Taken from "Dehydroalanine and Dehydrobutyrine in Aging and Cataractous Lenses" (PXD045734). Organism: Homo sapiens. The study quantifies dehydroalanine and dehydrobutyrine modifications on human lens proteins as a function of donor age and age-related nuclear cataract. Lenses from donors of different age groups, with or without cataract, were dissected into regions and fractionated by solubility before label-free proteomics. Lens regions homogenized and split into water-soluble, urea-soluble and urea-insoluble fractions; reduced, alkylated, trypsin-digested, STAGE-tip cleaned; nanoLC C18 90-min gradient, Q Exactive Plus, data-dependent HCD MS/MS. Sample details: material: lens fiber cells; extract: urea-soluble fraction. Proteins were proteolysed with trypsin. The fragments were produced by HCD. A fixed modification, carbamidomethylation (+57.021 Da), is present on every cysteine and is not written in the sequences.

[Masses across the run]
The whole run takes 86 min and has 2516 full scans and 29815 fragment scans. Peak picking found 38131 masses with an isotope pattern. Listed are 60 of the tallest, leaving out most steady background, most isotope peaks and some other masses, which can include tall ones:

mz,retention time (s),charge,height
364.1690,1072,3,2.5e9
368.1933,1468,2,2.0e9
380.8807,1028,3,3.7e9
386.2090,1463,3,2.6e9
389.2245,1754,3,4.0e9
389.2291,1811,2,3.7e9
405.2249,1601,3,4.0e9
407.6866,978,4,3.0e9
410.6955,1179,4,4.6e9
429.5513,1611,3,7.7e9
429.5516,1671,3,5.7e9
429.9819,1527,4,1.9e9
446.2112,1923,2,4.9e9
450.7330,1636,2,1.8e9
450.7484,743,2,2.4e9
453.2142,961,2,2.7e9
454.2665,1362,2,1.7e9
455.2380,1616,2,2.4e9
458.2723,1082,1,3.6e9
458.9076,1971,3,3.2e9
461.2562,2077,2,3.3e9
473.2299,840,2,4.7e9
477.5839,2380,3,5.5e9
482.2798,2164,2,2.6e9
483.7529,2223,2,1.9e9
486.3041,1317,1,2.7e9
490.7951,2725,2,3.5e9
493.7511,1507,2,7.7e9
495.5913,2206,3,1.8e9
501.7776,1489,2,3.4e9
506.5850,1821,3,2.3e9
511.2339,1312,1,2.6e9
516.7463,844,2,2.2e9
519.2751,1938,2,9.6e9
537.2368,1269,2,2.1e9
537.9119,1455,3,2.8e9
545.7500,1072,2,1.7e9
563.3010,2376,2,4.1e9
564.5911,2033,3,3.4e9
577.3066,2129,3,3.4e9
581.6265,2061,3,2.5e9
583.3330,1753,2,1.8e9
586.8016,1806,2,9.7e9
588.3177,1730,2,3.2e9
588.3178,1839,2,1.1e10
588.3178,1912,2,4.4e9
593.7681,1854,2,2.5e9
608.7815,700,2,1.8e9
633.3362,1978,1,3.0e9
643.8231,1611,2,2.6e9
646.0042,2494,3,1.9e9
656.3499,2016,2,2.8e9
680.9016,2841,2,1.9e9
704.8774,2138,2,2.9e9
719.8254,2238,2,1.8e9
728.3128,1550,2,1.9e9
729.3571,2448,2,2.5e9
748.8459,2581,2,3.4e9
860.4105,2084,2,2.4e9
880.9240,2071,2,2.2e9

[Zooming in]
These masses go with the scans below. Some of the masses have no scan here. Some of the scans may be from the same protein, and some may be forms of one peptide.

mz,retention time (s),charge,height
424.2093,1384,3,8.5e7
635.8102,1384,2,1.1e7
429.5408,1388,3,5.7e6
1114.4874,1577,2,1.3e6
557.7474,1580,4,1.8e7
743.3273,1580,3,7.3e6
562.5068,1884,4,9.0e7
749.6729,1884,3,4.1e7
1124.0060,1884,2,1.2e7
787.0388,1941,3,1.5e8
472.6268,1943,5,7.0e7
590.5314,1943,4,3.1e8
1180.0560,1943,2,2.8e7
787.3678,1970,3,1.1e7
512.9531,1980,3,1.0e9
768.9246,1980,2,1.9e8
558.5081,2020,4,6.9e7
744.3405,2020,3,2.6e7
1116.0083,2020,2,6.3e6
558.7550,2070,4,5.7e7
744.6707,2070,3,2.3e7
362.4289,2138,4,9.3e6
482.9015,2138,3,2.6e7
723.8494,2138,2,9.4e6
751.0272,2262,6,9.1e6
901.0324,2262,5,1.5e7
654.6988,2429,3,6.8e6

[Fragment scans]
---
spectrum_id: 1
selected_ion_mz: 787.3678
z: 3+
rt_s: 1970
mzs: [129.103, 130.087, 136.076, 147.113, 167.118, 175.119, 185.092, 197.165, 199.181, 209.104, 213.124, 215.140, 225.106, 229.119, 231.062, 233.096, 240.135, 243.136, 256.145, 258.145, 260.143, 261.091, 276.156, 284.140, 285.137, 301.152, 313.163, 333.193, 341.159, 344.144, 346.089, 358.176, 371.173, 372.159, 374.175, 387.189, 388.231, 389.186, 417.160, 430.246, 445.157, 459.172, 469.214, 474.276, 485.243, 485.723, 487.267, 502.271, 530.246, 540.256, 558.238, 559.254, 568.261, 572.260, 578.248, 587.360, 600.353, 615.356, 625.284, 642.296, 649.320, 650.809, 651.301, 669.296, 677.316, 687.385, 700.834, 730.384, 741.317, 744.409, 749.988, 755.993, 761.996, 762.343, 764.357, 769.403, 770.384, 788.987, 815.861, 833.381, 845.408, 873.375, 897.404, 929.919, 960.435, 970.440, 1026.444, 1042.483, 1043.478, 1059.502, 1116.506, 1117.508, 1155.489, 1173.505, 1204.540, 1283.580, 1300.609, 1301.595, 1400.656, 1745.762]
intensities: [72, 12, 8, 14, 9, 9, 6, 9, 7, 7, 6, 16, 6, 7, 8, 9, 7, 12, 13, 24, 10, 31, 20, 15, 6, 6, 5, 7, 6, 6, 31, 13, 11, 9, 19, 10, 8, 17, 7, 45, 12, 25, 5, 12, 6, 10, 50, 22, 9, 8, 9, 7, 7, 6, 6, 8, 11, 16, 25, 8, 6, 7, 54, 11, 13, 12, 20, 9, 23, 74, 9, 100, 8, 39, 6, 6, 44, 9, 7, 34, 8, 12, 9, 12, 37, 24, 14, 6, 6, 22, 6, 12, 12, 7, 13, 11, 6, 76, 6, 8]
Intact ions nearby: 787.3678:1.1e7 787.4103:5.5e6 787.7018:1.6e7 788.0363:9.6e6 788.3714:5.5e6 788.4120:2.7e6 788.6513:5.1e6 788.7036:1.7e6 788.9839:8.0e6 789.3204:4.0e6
Proposed peptide: KMEIIDDDVPSFHAHGYQ(+0.98)EK
Chance of being right: 98%
Peak assignments: 129.103 -> y1-H2O+, 130.087 -> y1-NH3+, 136.076 -> Y immonium, 147.113 -> y1+, 185.092 -> internal-PS, 209.104 -> internal-HA, 215.140 -> internal-EI-CO, 229.119 -> internal-ID, 231.062 -> internal-DD, 233.096 -> internal-ME-CO, 243.136 -> internal-EI, 258.145 -> y2-H2O+, 260.143 -> b2+, 261.091 -> internal-ME, 276.156 -> y2+, 285.137 -> internal-FH, 344.144 -> internal-IDD, 346.089 -> internal-DDD, 371.173 -> b3-H2O+, 372.159 -> b3-NH3+, 374.175 -> internal-MEI, 387.189 -> y3-H2O+, 389.186 -> b3+, 445.157 -> internal-DDDV, 459.172 -> internal-IDDD, 474.276 -> a4+, 485.243 -> b4-NH3+, 485.723 -> y8++, 502.271 -> b4+, 540.256 -> internal-PSFHA, 559.254 -> y9++, 568.261 -> y4+, 587.360 -> a5+, 615.356 -> b5+, 625.284 -> y5+, 642.296 -> y11-H2O++, 651.301 -> y11++, 677.316 -> internal-PSFHAH, 700.834 -> y12++, 730.384 -> b6+, 762.343 -> y6+, 764.357 -> b13++, 815.861 -> y14++, 833.381 -> y7+, 845.408 -> b7+, 873.375 -> y15++, 929.919 -> y16++, 960.435 -> b8+, 970.440 -> y8+, 1042.483 -> b9-NH3+, 1043.478 -> b9-NH3+ 13C, 1059.502 -> b9+, 1116.506 -> y19++, 1117.508 -> y9+, 1204.540 -> y10+, 1283.580 -> y11-H2O+, 1301.595 -> y11+, 1400.656 -> y12+

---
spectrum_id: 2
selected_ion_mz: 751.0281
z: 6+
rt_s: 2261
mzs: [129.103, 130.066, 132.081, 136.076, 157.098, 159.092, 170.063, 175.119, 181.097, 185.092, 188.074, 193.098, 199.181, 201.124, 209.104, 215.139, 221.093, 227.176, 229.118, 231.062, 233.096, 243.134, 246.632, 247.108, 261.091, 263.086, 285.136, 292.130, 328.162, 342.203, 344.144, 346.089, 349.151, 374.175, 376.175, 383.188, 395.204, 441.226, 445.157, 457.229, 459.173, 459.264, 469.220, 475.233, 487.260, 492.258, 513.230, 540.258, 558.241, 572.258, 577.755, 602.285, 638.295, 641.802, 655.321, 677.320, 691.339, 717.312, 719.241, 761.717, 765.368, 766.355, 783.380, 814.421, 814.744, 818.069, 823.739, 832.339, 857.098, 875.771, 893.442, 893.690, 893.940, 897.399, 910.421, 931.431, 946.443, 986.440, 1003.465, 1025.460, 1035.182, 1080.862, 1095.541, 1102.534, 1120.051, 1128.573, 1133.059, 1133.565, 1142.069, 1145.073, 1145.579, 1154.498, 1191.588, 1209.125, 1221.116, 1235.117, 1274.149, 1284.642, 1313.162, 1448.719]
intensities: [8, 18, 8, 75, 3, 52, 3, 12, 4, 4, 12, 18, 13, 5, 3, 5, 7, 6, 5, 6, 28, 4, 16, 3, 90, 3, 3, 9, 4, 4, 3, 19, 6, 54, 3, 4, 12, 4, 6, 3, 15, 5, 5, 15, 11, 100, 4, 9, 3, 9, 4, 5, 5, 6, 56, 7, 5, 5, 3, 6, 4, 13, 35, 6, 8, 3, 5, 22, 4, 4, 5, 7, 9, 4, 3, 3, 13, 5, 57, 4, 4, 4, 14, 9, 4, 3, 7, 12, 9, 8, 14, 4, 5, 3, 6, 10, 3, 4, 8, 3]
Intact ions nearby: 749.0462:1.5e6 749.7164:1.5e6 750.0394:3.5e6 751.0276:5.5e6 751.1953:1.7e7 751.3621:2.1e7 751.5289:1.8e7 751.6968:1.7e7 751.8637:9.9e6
Proposed peptide: MEIIDDDVPSFHAHGYQEKVSSVRVQSGTWVGYQYPGYR
Chance of being right: 90%
Peak assignments: 129.103 -> internal-VG-CO, 136.076 -> Y immonium, 157.098 -> internal-VG, 159.092 -> W immonium, 175.119 -> y1+, 185.092 -> internal-PS, 193.098 -> internal-GY-CO, 199.181 -> internal-II-CO, 201.124 -> internal-ID-CO, 209.104 -> internal-HA, 215.139 -> internal-EI-CO, 221.093 -> internal-GY, 227.176 -> internal-II, 229.118 -> internal-ID, 231.062 -> internal-DD, 233.096 -> a2+, 243.134 -> internal-EI, 246.632 -> y4++, 261.091 -> b2+, 285.136 -> internal-FH, 292.130 -> internal-YQ, 328.162 -> y5++, 342.203 -> internal-IID, 344.144 -> internal-IDD, 346.089 -> internal-DDD, 349.151 -> internal-GYQ, 374.175 -> b3+, 395.204 -> y3+, 445.157 -> internal-DDDV, 457.229 -> internal-IIDD, 459.173 -> internal-IDDD, 459.264 -> a4+, 469.220 -> internal-PSFH, 475.233 -> y4-NH3+, 487.260 -> b4+, 492.258 -> y4+, 540.258 -> internal-PSFHA, 602.285 -> b5+, 638.295 -> y5-NH3+, 655.321 -> y5+, 677.320 -> internal-PSFHAH, 717.312 -> b6+, 766.355 -> y6-NH3+, 783.380 -> y6+, 832.339 -> b7+, 946.443 -> y7+, 986.440 -> y8-NH3+, 1003.465 -> y8+, 1095.541 -> y19++, 1102.534 -> y9+, 1145.073 -> y20++, 1145.579 -> y20++ 13C, 1209.125 -> y21++

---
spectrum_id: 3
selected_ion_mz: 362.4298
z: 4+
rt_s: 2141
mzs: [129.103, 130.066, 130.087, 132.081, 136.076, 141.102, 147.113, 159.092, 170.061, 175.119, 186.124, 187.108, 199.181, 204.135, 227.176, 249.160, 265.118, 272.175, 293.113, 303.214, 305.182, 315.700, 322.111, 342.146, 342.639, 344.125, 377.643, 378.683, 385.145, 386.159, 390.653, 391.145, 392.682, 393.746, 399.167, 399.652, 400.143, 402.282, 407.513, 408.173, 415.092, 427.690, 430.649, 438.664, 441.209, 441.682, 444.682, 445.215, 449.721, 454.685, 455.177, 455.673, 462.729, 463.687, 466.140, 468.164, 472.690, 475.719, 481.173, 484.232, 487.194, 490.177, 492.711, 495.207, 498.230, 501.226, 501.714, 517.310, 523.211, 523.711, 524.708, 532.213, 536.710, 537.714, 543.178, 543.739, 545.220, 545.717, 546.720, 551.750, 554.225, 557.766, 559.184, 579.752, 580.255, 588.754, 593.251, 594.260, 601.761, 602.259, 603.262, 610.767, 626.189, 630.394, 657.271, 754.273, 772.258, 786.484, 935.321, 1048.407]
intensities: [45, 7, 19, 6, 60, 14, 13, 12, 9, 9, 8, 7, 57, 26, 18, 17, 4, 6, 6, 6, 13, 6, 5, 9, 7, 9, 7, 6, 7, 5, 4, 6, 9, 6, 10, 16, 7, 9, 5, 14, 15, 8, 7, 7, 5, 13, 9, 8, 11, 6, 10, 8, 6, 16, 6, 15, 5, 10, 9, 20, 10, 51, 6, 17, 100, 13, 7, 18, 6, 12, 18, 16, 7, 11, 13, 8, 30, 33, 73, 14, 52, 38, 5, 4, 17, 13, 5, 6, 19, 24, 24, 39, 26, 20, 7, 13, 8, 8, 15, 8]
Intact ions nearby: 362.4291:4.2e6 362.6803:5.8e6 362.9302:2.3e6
Proposed peptide: IILYENPNFTGK plus a calcium ion in place of two protons (+37.947 Da), site not determined
Chance of being right: 90%
Peak assignments: 129.103 -> y1-H2O+, 130.087 -> y1-NH3+, 136.076 -> Y immonium, 147.113 -> y1+, 186.124 -> y2-H2O+, 187.108 -> y2-NH3+, 199.181 -> a2+, 204.135 -> y2+, 227.176 -> b2+, 305.182 -> y3+, 463.687 -> y8-H2O++, 472.690 -> y8++, 545.220 -> y9-H2O++, 545.717 -> y9-NH3++, 554.225 -> y9++, 601.761 -> y10-H2O++, 602.259 -> y10-NH3++, 610.767 -> y10++

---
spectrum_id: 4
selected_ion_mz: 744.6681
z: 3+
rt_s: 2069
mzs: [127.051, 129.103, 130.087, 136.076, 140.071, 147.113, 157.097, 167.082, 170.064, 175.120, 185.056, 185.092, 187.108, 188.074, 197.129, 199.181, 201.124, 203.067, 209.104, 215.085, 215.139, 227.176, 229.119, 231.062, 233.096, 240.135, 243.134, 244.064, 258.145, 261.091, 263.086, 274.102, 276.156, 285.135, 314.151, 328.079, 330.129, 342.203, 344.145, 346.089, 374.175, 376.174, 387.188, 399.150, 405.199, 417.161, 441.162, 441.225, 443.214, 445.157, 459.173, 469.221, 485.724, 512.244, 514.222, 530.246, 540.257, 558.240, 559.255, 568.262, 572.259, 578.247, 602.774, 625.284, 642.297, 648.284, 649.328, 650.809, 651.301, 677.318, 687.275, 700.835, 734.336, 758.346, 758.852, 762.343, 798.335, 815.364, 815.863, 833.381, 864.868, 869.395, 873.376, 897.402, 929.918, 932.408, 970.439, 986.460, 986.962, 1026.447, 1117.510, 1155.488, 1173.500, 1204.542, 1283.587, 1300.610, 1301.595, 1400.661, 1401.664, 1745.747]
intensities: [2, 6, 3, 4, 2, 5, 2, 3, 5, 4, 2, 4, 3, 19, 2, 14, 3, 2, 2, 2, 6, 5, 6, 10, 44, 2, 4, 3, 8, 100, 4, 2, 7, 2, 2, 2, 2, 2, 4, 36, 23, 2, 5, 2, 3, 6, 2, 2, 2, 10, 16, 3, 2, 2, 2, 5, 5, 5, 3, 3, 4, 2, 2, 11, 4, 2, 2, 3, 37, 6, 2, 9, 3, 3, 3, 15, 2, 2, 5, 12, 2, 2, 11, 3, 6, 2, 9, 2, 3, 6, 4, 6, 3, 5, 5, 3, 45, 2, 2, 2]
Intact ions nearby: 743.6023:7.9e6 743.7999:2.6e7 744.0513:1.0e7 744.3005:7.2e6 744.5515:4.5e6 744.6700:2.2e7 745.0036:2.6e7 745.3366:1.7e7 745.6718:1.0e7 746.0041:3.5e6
Relative to scan 1, the neutral mass is about 128.10 Da lighter. The peaks in common include scan 1's y10+, y11+, y11++, y12+, y12++, y14++, y15++ and y16++. Shifted by that mass: scan 1's b3+ to 261.091 (b2+ here), b4+ to 374.175 (b3+ here).
Proposed peptide: MEIIDDDVPSFHAHGYQ(+0.98)EK
Chance of being right: 99%
Peak assignments: 129.103 -> y1-H2O+, 130.087 -> y1-NH3+, 136.076 -> Y immonium, 147.113 -> y1+, 157.097 -> internal-PS-CO, 167.082 -> internal-PS-H2O, 185.092 -> internal-PS, 197.129 -> internal-VP, 199.181 -> internal-II-CO, 201.124 -> internal-ID-CO, 203.067 -> internal-DD-CO, 209.104 -> internal-HA, 215.139 -> internal-EI-CO, 227.176 -> internal-II, 229.119 -> internal-ID, 231.062 -> internal-DD, 233.096 -> a2+, 243.134 -> internal-EI, 258.145 -> y2-H2O+, 261.091 -> b2+, 276.156 -> y2+, 285.135 -> internal-FH, 330.129 -> internal-DDV, 342.203 -> internal-IID, 344.145 -> internal-IDD, 346.089 -> internal-DDD, 374.175 -> b3+, 387.188 -> y3-H2O+, 405.199 -> y3+, 445.157 -> internal-DDDV, 459.173 -> internal-IDDD, 469.221 -> internal-PSFH, 485.724 -> y8++, 540.257 -> internal-PSFHA, 559.255 -> y9++, 568.262 -> y4+, 602.774 -> y10++, 625.284 -> y5+, 642.297 -> y11-H2O++, 651.301 -> y11++, 677.318 -> internal-PSFHAH, 700.835 -> y12++, 758.346 -> y13++, 758.852 -> y13++ 13C, 762.343 -> y6+, 815.364 -> y7-H2O+, 815.863 -> y14++, 833.381 -> y7+, 864.868 -> y15-NH3++, 873.376 -> y15++, 929.918 -> y16++, 970.439 -> y8+, 986.460 -> y17++, 986.962 -> y17++ 13C, 1117.510 -> y9+, 1204.542 -> y10+, 1283.587 -> y11-H2O+, 1301.595 -> y11+, 1400.661 -> y12+, 1401.664 -> y12+ 13C, 1745.747 -> y15+

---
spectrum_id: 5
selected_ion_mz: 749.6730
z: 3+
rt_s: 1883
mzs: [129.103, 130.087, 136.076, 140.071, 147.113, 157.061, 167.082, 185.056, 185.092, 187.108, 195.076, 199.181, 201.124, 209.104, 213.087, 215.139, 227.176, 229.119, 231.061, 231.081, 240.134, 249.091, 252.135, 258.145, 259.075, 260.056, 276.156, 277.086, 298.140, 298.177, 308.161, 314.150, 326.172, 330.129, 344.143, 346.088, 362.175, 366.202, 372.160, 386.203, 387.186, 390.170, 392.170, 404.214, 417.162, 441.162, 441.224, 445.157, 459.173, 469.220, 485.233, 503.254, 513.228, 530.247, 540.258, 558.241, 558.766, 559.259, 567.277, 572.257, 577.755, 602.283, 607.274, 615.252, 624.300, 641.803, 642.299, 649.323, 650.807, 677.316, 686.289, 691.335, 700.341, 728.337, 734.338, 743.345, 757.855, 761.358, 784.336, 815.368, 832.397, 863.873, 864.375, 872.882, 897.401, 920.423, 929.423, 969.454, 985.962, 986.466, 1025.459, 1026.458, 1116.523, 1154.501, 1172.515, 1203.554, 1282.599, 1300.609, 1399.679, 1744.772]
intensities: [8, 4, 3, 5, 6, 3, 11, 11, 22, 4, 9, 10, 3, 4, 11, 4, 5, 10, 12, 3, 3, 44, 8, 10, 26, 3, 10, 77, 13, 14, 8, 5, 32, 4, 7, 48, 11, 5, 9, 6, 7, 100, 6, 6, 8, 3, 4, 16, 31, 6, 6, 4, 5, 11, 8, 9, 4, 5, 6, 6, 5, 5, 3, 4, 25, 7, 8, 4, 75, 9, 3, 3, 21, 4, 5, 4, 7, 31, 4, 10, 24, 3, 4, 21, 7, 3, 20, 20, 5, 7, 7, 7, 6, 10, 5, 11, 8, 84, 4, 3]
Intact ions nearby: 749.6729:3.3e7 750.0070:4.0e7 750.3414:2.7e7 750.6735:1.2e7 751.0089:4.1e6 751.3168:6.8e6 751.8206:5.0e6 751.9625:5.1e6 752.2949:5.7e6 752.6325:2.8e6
Proposed peptide: M(+15.99)EIIDDDVPSFHAHGYQEK
Chance of being right: 99%
Peak assignments: 129.103 -> y1-H2O+, 130.087 -> y1-NH3+, 136.076 -> Y immonium, 147.113 -> y1+, 167.082 -> internal-PS-H2O, 185.092 -> internal-PS, 199.181 -> internal-II-CO, 201.124 -> internal-ID-CO, 209.104 -> internal-HA, 213.087 -> b2-CH4SO+, 227.176 -> internal-II, 229.119 -> internal-ID, 231.061 -> internal-DD, 249.091 -> a2+, 258.145 -> y2-H2O+, 259.075 -> b2-H2O+, 276.156 -> y2+, 277.086 -> b2+, 326.172 -> b3-CH4SO+, 330.129 -> internal-DDV, 344.143 -> internal-IDD, 346.088 -> internal-DDD, 362.175 -> a3+, 372.160 -> b3-H2O+, 386.203 -> y3-H2O+, 387.186 -> y3-NH3+, 390.170 -> b3+, 404.214 -> y3+, 445.157 -> internal-DDDV, 459.173 -> internal-IDDD, 469.220 -> internal-PSFH, 485.233 -> y8++, 503.254 -> b4+, 540.258 -> internal-PSFHA, 558.766 -> y9++, 567.277 -> y4+, 602.283 -> y10++, 607.274 -> y5-NH3+, 624.300 -> y5+, 641.803 -> y11-H2O++, 642.299 -> y11-NH3++, 650.807 -> y11++, 677.316 -> internal-PSFHAH, 691.335 -> y12-H2O++, 700.341 -> y12++, 728.337 -> prec-CH4SO+++, 743.345 -> y6-H2O+, 757.855 -> y13++, 761.358 -> y6+, 784.336 -> b7-CH4SO+, 815.368 -> y14++, 832.397 -> y7+, 863.873 -> y15-H2O++, 864.375 -> y15-NH3++, 872.882 -> y15++, 920.423 -> y16-H2O++, 929.423 -> y16++, 969.454 -> y8+, 985.962 -> y17++, 986.466 -> y17++ 13C, 1116.523 -> y9+, 1203.554 -> y10+, 1282.599 -> y11-H2O+, 1300.609 -> y11+, 1399.679 -> y12+, 1744.772 -> y15+

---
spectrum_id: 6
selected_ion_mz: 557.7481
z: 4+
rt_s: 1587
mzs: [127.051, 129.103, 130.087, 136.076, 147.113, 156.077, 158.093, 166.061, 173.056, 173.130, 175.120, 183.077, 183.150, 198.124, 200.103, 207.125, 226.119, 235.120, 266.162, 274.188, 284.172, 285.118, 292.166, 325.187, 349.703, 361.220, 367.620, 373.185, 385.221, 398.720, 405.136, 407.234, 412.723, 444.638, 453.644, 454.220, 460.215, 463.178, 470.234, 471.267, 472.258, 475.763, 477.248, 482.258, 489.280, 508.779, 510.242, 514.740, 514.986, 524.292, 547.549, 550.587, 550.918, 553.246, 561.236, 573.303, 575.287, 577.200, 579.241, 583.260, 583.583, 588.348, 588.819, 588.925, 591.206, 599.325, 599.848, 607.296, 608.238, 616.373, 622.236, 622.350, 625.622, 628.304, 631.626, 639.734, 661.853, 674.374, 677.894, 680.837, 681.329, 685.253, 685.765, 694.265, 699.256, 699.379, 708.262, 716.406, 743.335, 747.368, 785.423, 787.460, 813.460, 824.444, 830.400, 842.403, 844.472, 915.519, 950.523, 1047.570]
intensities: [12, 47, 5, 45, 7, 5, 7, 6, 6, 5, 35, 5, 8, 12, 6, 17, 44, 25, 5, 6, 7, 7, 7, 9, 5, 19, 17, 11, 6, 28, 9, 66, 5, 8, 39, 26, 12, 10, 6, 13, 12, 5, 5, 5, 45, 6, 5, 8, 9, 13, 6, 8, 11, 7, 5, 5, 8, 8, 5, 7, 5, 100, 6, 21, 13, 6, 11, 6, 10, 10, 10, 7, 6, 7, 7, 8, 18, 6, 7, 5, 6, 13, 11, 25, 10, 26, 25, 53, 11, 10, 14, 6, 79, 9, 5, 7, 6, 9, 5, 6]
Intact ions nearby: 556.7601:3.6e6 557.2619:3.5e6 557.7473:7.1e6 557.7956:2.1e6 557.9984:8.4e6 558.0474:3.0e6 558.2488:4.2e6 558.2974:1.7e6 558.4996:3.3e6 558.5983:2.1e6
Proposed peptide: GDYKDSSDFGAPHPQVQSVR, carrying a calcium ion in place of two protons (+37.947 Da) at an undetermined site
Chance of being right: 90%
Peak assignments: 136.076 -> Y immonium, 158.093 -> y1-NH3+, 173.056 -> b2+, 175.120 -> y1+, 198.124 -> internal-PQ-CO, 207.125 -> internal-PH-CO, 226.119 -> internal-PQ, 235.120 -> internal-PH, 274.188 -> y2+, 292.166 -> internal-YK, 325.187 -> internal-PQV, 349.703 -> y6-H2O++, 361.220 -> y3+, 373.185 -> internal-FGAP, 398.720 -> y7-NH3++, 407.234 -> y7++, 444.638 -> b8-H2O++, 453.644 -> b8++, 471.267 -> y4-H2O+, 472.258 -> y4-NH3+, 475.763 -> y8++, 489.280 -> y4+, 514.740 -> y18++++, 514.986 -> y18++++ 13C, 524.292 -> y9++, 547.549 -> b15+++, 550.587 -> y15+++, 550.918 -> y15+++ 13C, 553.246 -> prec-H2O++++, 561.236 -> b5-H2O+, 579.241 -> b5+, 588.348 -> y5+, 588.925 -> y16+++, 591.206 -> b11++, 631.626 -> y17+++, 639.734 -> b12++, 661.853 -> y12++, 699.256 -> b13-H2O++, 699.379 -> y6-NH3+, 708.262 -> b13++, 716.406 -> y6+, 813.460 -> y7+, 950.523 -> y8+, 1047.570 -> y9+

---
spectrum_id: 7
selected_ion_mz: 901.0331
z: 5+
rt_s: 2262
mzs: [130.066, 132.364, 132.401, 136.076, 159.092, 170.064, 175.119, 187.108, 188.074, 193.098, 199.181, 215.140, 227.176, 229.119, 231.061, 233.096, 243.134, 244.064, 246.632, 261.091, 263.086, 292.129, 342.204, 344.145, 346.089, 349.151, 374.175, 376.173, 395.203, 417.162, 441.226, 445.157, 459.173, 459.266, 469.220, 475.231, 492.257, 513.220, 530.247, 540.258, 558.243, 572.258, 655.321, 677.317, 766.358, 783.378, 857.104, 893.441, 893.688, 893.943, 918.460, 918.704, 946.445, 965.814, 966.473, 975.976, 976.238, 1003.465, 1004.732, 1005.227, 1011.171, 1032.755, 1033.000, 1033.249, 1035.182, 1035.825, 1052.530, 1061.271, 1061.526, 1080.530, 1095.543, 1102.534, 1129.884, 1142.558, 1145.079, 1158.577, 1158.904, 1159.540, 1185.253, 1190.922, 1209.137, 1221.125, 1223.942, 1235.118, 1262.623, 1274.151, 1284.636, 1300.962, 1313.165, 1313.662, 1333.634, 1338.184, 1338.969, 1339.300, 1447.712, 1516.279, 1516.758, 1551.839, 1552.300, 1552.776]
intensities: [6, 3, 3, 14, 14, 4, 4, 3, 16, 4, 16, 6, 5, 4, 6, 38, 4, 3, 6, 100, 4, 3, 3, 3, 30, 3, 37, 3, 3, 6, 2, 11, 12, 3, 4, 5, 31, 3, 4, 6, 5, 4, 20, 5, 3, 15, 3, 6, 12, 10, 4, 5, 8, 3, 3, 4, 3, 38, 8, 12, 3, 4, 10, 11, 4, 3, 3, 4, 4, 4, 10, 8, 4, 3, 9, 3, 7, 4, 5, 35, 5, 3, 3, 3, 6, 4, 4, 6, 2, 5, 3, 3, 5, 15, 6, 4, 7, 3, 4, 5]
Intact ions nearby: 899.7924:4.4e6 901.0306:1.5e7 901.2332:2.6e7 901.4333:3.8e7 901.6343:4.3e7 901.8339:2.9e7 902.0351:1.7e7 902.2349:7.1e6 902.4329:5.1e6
Same neutral mass as scan 2, in a different charge state and at about the same time. Shared peaks include that scan's y5+, y6+, y7+, y8+, y9+, y19++, y20++ and y21++.
Proposed peptide: MEIIDDDVPSFHAHGYQEKVSSVRVQSGTWVGYQYPGYR
Chance of being right: 99%
Peak assignments: 136.076 -> Y immonium, 159.092 -> W immonium, 175.119 -> y1+, 187.108 -> internal-VS, 199.181 -> internal-II-CO, 215.140 -> internal-EI-CO, 227.176 -> internal-II, 229.119 -> internal-ID, 231.061 -> internal-DD, 233.096 -> a2+, 243.134 -> internal-EI, 246.632 -> y4++, 261.091 -> b2+, 292.129 -> internal-YQ, 342.204 -> internal-IID, 344.145 -> internal-IDD, 346.089 -> internal-DDD, 349.151 -> internal-GYQ, 374.175 -> b3+, 395.203 -> y3+, 445.157 -> internal-DDDV, 459.173 -> internal-IDDD, 469.220 -> internal-PSFH, 475.231 -> y4-NH3+, 492.257 -> y4+, 540.258 -> internal-PSFHA, 655.321 -> y5+, 677.317 -> internal-PSFHAH, 766.358 -> y6-NH3+, 783.378 -> y6+, 946.445 -> y7+, 1003.465 -> y8+, 1011.171 -> y26+++, 1080.530 -> y28+++, 1095.543 -> y19++, 1102.534 -> y9+, 1145.079 -> y20++, 1158.577 -> y30+++, 1158.904 -> y30+++ 13C, 1190.922 -> y31+++, 1209.137 -> y21++, 1223.942 -> y32+++, 1338.969 -> y35+++, 1339.300 -> y35+++ 13C, 1447.712 -> y25++

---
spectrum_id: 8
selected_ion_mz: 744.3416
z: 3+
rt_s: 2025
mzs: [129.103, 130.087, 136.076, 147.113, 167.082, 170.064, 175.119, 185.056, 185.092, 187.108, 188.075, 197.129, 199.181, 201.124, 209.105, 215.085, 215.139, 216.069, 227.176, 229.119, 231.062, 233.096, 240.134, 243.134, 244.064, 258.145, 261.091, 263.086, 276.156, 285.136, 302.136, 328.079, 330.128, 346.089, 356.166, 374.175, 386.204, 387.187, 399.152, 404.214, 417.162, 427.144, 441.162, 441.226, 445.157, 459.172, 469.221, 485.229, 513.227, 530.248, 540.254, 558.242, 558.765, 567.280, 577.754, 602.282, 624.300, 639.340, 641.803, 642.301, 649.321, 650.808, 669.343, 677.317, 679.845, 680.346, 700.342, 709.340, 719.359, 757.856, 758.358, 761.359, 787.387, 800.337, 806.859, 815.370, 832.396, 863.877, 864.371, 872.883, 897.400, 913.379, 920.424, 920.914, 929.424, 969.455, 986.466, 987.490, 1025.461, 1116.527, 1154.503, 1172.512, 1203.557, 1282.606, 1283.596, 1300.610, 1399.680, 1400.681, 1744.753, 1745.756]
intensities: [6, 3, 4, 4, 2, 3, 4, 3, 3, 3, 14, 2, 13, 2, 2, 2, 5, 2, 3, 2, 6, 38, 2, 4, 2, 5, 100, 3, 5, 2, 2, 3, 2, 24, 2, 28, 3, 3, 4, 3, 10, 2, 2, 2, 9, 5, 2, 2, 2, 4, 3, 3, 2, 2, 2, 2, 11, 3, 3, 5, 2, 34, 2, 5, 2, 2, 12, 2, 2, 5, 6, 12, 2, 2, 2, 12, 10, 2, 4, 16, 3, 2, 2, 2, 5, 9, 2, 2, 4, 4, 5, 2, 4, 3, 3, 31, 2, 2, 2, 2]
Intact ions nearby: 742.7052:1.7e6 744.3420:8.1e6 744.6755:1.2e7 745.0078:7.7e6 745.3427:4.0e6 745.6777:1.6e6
Compared with scan 4, the neutral mass is about 0.98 Da lighter. The peaks in common include that scan's b2+, b3+, y1+ and y2+. Shifted by that mass: that scan's y3+ to 404.214, y4+ to 567.280, y5+ to 624.300, y6+ to 761.359, y7+ to 832.396.
Proposed peptide: MEIIDDDVPSFHAHGYQEK
Chance of being right: 99%
Peak assignments: 129.103 -> y1-H2O+, 130.087 -> y1-NH3+, 136.076 -> Y immonium, 147.113 -> y1+, 167.082 -> internal-PS-H2O, 185.092 -> internal-PS, 197.129 -> internal-VP, 199.181 -> internal-II-CO, 201.124 -> internal-ID-CO, 209.105 -> internal-HA, 215.139 -> internal-EI-CO, 227.176 -> internal-II, 229.119 -> internal-ID, 231.062 -> internal-DD, 233.096 -> a2+, 243.134 -> internal-EI, 258.145 -> y2-H2O+, 261.091 -> b2+, 276.156 -> y2+, 285.136 -> internal-FH, 330.128 -> internal-DDV, 346.089 -> internal-DDD, 356.166 -> b3-H2O+, 374.175 -> b3+, 386.204 -> y3-H2O+, 387.187 -> y3-NH3+, 404.214 -> y3+, 445.157 -> internal-DDDV, 459.172 -> internal-IDDD, 469.221 -> internal-PSFH, 485.229 -> y8++, 540.254 -> internal-PSFHA, 558.765 -> y9++, 567.280 -> y4+, 602.282 -> b5+, 624.300 -> y5+, 641.803 -> y11-H2O++, 642.301 -> y11-NH3++, 650.808 -> y11++, 677.317 -> internal-PSFHAH, 700.342 -> y12++, 757.856 -> y13++, 758.358 -> y13++ 13C, 761.359 -> y6+, 806.859 -> y14-NH3++, 815.370 -> y14++, 832.396 -> y7+, 863.877 -> y15-H2O++, 864.371 -> y15-NH3++, 872.883 -> y15++, 920.424 -> y16-H2O++, 920.914 -> y16-NH3++, 929.424 -> y16++, 969.455 -> y8+, 1116.527 -> y9+, 1203.557 -> y10+, 1282.606 -> y11-H2O+, 1300.610 -> y11+, 1399.680 -> y12+, 1400.681 -> y12+ 13C, 1744.753 -> y15+, 1745.756 -> y15+ 13C

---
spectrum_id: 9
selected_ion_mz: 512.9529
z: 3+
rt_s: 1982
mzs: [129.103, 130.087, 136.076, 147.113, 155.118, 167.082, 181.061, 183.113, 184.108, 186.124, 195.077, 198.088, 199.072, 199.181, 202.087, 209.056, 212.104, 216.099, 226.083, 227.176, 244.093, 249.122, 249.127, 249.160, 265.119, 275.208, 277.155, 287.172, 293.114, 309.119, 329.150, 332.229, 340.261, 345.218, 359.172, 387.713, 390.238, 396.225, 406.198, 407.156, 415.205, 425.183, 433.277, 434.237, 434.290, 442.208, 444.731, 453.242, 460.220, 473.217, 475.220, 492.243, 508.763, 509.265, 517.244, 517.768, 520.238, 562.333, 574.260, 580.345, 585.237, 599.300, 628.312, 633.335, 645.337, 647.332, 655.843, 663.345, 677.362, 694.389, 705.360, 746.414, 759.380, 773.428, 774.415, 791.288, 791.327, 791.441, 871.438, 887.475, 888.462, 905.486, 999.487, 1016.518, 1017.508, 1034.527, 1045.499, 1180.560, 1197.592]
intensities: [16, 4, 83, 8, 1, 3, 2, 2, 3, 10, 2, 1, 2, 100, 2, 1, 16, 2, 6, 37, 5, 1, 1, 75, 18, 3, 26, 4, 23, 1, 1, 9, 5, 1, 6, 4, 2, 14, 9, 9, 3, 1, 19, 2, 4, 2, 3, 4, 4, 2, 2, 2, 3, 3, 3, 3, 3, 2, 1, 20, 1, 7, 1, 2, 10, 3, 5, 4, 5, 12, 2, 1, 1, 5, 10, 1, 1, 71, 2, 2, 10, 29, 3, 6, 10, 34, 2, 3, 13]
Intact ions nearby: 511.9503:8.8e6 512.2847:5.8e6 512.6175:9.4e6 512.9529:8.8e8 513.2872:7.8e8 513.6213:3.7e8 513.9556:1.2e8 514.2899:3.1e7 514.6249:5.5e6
Relative to scan 3, this peptide measures about 90.15 Da heavier. The peaks in common include scan 3's b2+ and y1+. Shifted by that mass, divided by the ion's charge: that scan's y8++ to 517.768 (y9++ here), y9++ to 599.300 (y10++ here), y10++ to 655.843 (y11++ here).
Proposed peptide: IILYENPNFTGKK
Chance of being right: 99%
Peak assignments: 129.103 -> y1-H2O+, 130.087 -> y1-NH3+, 136.076 -> Y immonium, 147.113 -> y1+, 184.108 -> internal-NP-CO, 186.124 -> internal-GK, 199.181 -> a2+, 212.104 -> internal-NP, 216.099 -> internal-EN-CO, 226.083 -> internal-EN-H2O, 227.176 -> b2+, 244.093 -> internal-EN, 249.122 -> internal-FT, 249.160 -> internal-LY-CO, 265.119 -> internal-YE-CO, 275.208 -> y2+, 277.155 -> internal-LY, 287.172 -> internal-TGK, 293.114 -> internal-YE, 332.229 -> y3+, 340.261 -> b3+, 359.172 -> internal-PNF, 387.713 -> y7-NH3++, 390.238 -> internal-ILY, 396.225 -> y7++, 406.198 -> internal-LYE, 407.156 -> internal-YEN, 433.277 -> y4+, 434.237 -> internal-FTGK, 444.731 -> y8-NH3++, 453.242 -> y8++, 460.220 -> internal-PNFT, 473.217 -> internal-NPNF, 508.763 -> y9-H2O++, 509.265 -> y9-H2O++ 13C, 517.244 -> internal-PNFTG, 517.768 -> y9++, 520.238 -> internal-LYEN, 562.333 -> y5-H2O+, 580.345 -> y5+, 599.300 -> y10++, 645.337 -> internal-PNFTGK, 647.332 -> y11-NH3++, 655.843 -> y11++, 677.362 -> y6-NH3+, 694.389 -> y6+, 746.414 -> b6+, 773.428 -> y7-H2O+, 774.415 -> y7-NH3+, 791.441 -> y7+, 887.475 -> y8-H2O+, 888.462 -> y8-NH3+, 905.486 -> y8+, 1016.518 -> y9-H2O+, 1017.508 -> y9-NH3+, 1034.527 -> y9+, 1180.560 -> y10-NH3+, 1197.592 -> y10+

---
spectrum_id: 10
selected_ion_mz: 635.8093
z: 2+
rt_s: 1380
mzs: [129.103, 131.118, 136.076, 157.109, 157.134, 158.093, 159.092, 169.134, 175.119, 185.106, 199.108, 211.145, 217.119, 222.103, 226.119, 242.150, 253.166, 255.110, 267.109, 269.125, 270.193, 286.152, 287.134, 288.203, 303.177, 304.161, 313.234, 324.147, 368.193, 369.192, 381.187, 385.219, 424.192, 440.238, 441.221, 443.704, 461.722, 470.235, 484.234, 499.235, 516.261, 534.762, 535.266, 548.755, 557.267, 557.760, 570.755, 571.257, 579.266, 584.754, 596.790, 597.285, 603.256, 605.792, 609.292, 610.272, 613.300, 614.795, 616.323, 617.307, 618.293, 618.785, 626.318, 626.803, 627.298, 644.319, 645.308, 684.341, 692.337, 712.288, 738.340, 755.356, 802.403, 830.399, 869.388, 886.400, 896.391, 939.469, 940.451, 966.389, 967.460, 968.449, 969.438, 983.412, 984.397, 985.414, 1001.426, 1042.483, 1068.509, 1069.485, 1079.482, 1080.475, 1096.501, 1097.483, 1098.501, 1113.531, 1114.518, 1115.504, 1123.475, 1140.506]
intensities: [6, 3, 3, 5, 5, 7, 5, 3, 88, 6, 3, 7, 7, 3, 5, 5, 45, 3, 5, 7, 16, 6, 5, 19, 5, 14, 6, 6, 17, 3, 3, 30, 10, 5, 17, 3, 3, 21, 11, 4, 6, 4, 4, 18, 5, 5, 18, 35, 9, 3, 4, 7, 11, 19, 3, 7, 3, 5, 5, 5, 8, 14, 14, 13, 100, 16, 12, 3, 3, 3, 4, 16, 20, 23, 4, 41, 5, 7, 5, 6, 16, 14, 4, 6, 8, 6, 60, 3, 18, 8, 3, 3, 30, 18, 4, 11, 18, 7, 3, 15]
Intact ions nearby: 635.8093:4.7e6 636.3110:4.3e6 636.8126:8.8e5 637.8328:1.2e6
Proposed peptide: IRDMQWHQ(+0.98)R
Chance of being right: 99%
Peak assignments: 157.109 -> y1-H2O+, 158.093 -> y1-NH3+, 159.092 -> W immonium, 175.119 -> y1+, 253.166 -> b2-NH3+, 267.109 -> internal-HQ(+0.98), 270.193 -> b2+, 286.152 -> y2-H2O+, 287.134 -> y2-NH3+, 304.161 -> y2+, 324.147 -> internal-WH, 368.193 -> b3-NH3+, 385.219 -> b3+, 424.192 -> y3-NH3+, 441.221 -> y3+, 443.704 -> y6++, 484.234 -> b7++, 499.235 -> b4-NH3+, 516.261 -> b4+, 548.755 -> b8++, 570.755 -> y8-NH3++, 579.266 -> y8++, 609.292 -> y4-H2O+, 610.272 -> y4-NH3+, 616.323 -> a5+, 626.803 -> prec-H2O++, 627.298 -> y4+, 644.319 -> b5+, 738.340 -> y5-NH3+, 755.356 -> y5+, 802.403 -> a6+, 830.399 -> b6+, 886.400 -> y6+, 939.469 -> a7+, 967.460 -> b7+, 983.412 -> y7-H2O+, 984.397 -> y7-NH3+, 1001.426 -> y7+, 1068.509 -> a8+, 1079.482 -> b8-NH3+, 1096.501 -> b8+, 1140.506 -> y8-NH3+

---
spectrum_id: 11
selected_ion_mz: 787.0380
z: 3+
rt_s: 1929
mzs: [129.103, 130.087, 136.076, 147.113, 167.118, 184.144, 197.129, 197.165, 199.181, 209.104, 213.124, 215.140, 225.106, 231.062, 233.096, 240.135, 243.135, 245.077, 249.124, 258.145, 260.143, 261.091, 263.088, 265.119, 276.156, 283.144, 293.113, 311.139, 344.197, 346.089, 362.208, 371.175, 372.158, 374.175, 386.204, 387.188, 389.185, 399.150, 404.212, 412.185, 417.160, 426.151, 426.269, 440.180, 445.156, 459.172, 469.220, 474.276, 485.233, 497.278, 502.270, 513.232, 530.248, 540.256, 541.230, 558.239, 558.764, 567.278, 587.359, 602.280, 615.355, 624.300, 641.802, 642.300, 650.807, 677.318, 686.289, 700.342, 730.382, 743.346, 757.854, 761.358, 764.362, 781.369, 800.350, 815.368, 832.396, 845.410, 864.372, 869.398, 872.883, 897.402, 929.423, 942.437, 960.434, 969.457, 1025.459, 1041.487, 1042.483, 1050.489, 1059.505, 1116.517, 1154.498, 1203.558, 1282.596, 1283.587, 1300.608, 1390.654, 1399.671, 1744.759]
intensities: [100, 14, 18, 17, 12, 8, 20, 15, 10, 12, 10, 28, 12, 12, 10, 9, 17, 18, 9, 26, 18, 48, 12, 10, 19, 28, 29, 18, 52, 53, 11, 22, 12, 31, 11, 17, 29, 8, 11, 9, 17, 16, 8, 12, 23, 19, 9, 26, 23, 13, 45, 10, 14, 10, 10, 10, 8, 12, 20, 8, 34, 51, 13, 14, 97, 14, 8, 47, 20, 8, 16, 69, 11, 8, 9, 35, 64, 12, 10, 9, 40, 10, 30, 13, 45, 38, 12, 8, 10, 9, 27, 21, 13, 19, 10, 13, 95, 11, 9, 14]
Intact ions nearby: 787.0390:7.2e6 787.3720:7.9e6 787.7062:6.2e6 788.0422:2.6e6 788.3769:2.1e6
Against scan 1, the neutral mass is about 0.99 Da lighter. Recurring here: that scan's b5+, b6+, b7+, b8+, b9+, b13++, y1+ and y2+. Moved by the same mass: scan 1's y4+ to 567.278, y5+ to 624.300, y6+ to 761.358, y7+ to 832.396, y8+ to 969.457.
Proposed peptide: KMEIIDDDVPSFHAHGYQEK
Chance of being right: 99%
Peak assignments: 129.103 -> y1-H2O+, 130.087 -> y1-NH3+, 136.076 -> Y immonium, 147.113 -> y1+, 197.129 -> internal-VP, 209.104 -> internal-HA, 215.140 -> internal-EI-CO, 231.062 -> internal-DD, 233.096 -> internal-ME-CO, 243.135 -> internal-EI, 258.145 -> y2-H2O+, 260.143 -> b2+, 261.091 -> internal-ME, 276.156 -> y2+, 346.089 -> internal-DDD, 371.175 -> b3-H2O+, 372.158 -> b3-NH3+, 374.175 -> internal-MEI, 386.204 -> y3-H2O+, 387.188 -> y3-NH3+, 389.185 -> b3+, 404.212 -> y3+, 445.156 -> internal-DDDV, 459.172 -> internal-IDDD, 469.220 -> internal-PSFH, 474.276 -> a4+, 485.233 -> y8++, 502.270 -> b4+, 540.256 -> internal-PSFHA, 558.764 -> y9++, 567.278 -> y4+, 587.359 -> a5+, 602.280 -> y10++, 615.355 -> b5+, 624.300 -> y5+, 641.802 -> y11-H2O++, 642.300 -> y11-NH3++, 650.807 -> y11++, 677.318 -> internal-PSFHAH, 700.342 -> y12++, 730.382 -> b6+, 743.346 -> y6-H2O+, 757.854 -> y13++, 761.358 -> y6+, 764.362 -> b13++, 781.369 -> prec-NH3+++, 815.368 -> y14++, 832.396 -> y7+, 845.410 -> b7+, 864.372 -> y15-NH3++, 872.883 -> y15++, 929.423 -> y16++, 960.434 -> b8+, 969.457 -> y8+, 1041.487 -> b9-H2O+, 1042.483 -> b18++, 1050.489 -> y18++, 1059.505 -> b9+, 1116.517 -> y9+, 1203.558 -> y10+, 1282.596 -> y11-H2O+, 1283.587 -> y11-NH3+, 1300.608 -> y11+, 1390.654 -> b12+, 1399.671 -> y12+, 1744.759 -> y15+

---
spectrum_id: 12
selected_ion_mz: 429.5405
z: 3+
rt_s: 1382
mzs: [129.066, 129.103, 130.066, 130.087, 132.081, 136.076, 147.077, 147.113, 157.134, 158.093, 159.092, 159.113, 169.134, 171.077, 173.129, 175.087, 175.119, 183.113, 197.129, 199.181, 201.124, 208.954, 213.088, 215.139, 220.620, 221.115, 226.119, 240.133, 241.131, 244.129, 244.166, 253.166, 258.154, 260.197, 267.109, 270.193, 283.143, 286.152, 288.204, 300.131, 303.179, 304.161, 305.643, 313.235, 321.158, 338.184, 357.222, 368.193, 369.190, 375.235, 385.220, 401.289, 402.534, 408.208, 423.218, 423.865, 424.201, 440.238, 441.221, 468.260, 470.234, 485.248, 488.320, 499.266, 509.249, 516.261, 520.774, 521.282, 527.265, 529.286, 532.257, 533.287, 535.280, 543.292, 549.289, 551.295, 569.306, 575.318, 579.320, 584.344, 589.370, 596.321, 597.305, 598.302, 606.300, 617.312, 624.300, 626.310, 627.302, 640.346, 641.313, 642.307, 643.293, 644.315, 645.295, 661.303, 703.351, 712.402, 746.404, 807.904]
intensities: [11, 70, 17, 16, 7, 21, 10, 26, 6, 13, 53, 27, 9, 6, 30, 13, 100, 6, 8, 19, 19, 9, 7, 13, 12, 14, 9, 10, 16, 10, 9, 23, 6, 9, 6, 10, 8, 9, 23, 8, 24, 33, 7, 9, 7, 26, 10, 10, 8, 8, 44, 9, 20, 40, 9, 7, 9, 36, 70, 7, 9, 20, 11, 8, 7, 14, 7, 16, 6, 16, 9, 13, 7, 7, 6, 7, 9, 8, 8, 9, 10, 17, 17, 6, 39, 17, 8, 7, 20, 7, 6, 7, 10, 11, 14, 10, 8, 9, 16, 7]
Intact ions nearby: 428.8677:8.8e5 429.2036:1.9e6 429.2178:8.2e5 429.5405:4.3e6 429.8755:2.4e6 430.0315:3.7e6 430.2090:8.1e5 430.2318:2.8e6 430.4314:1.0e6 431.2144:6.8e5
Relative to scan 10, this peptide measures about 16.00 Da heavier. The peaks in common include scan 10's b2+, b3+, y1+, y2+, y3+ and y4+. Moved by the same mass: scan 10's b4+ to 532.257.
Proposed peptide: IRDM(+15.99)QWHQ(+0.98)R
Chance of being right: 70%
Alternatives: IRDM(+15.99)Q(+0.98)WHQR, 20%
The peaks do not settle the modification site.
Peak assignments under the best match: 158.093 -> y1-NH3+, 159.092 -> W immonium, 175.119 -> y1+, 221.115 -> y3++, 253.166 -> b2-NH3+, 270.193 -> b2+, 286.152 -> y2-H2O+, 304.161 -> y2+, 305.643 -> y4-NH3++, 357.222 -> a3+, 368.193 -> b3-NH3+, 385.220 -> b3+, 408.208 -> prec-CH4SO+++, 423.865 -> prec-NH3+++, 424.201 -> prec-NH3+++ 13C, 441.221 -> y3+, 468.260 -> b4-CH4SO+, 532.257 -> b4+, 627.302 -> y4+, 642.307 -> b5-H2O+, 643.293 -> b5-NH3+

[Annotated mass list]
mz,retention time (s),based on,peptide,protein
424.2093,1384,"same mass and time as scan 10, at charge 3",IRDMQWHQ(+0.98)R,CRYBB2
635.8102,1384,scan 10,IRDMQWHQ(+0.98)R,CRYBB2
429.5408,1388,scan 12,IRDM(+15.99)QWHQ(+0.98)R (site uncertain),CRYBB2
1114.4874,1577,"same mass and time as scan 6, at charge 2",GDYKDSSDFGAPHPQVQSVR + a calcium ion in place of two protons (+37.947 Da) (site open),CRYBB2
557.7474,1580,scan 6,GDYKDSSDFGAPHPQVQSVR with a calcium ion in place of two protons (+37.947 Da); the site is not settled,CRYBB2
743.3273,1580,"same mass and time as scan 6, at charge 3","GDYKDSSDFGAPHPQVQSVR, carrying a calcium ion in place of two protons (+37.947 Da) at an undetermined site",CRYBB2
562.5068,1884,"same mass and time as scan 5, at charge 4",M(+15.99)EIIDDDVPSFHAHGYQEK,CRYBB2
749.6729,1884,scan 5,M(+15.99)EIIDDDVPSFHAHGYQEK,CRYBB2
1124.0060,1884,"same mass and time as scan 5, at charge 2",M(+15.99)EIIDDDVPSFHAHGYQEK,CRYBB2
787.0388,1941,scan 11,KMEIIDDDVPSFHAHGYQEK,CRYBB2
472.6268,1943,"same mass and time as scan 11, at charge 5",KMEIIDDDVPSFHAHGYQEK,CRYBB2
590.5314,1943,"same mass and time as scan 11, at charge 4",KMEIIDDDVPSFHAHGYQEK,CRYBB2
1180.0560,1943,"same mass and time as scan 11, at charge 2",KMEIIDDDVPSFHAHGYQEK,CRYBB2
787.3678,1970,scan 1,KMEIIDDDVPSFHAHGYQ(+0.98)EK,CRYBB2
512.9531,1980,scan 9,IILYENPNFTGKK,CRYBB2
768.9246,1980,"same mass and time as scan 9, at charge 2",IILYENPNFTGKK,CRYBB2
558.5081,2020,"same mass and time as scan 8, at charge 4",MEIIDDDVPSFHAHGYQEK,CRYBB2
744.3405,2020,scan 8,MEIIDDDVPSFHAHGYQEK,CRYBB2
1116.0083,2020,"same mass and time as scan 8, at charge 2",MEIIDDDVPSFHAHGYQEK,CRYBB2
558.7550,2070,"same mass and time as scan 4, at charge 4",MEIIDDDVPSFHAHGYQ(+0.98)EK,CRYBB2
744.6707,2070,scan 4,MEIIDDDVPSFHAHGYQ(+0.98)EK,CRYBB2
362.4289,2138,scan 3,IILYENPNFTGK + a calcium ion in place of two protons (+37.947 Da) (site open),CRYBB2
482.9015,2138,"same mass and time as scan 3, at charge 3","IILYENPNFTGK and a calcium ion in place of two protons (+37.947 Da), position not fixed by the fragments",CRYBB2
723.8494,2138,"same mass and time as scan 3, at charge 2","IILYENPNFTGK, carrying a calcium ion in place of two protons (+37.947 Da) at an undetermined site",CRYBB2
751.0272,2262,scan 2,MEIIDDDVPSFHAHGYQEKVSSVRVQSGTWVGYQYPGYR,CRYBB2
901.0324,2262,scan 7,MEIIDDDVPSFHAHGYQEKVSSVRVQSGTWVGYQYPGYR,CRYBB2
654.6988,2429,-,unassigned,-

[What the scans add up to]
- Scans 1, 2, 3, 4, 5, 6, 7, 8, 9, 10, 11 and 12: 7 peptides of Beta-crystallin B2 (CRYBB2, P43320). These scans cover residues 109-160, 169-188 and 190-198 of its 205 residues.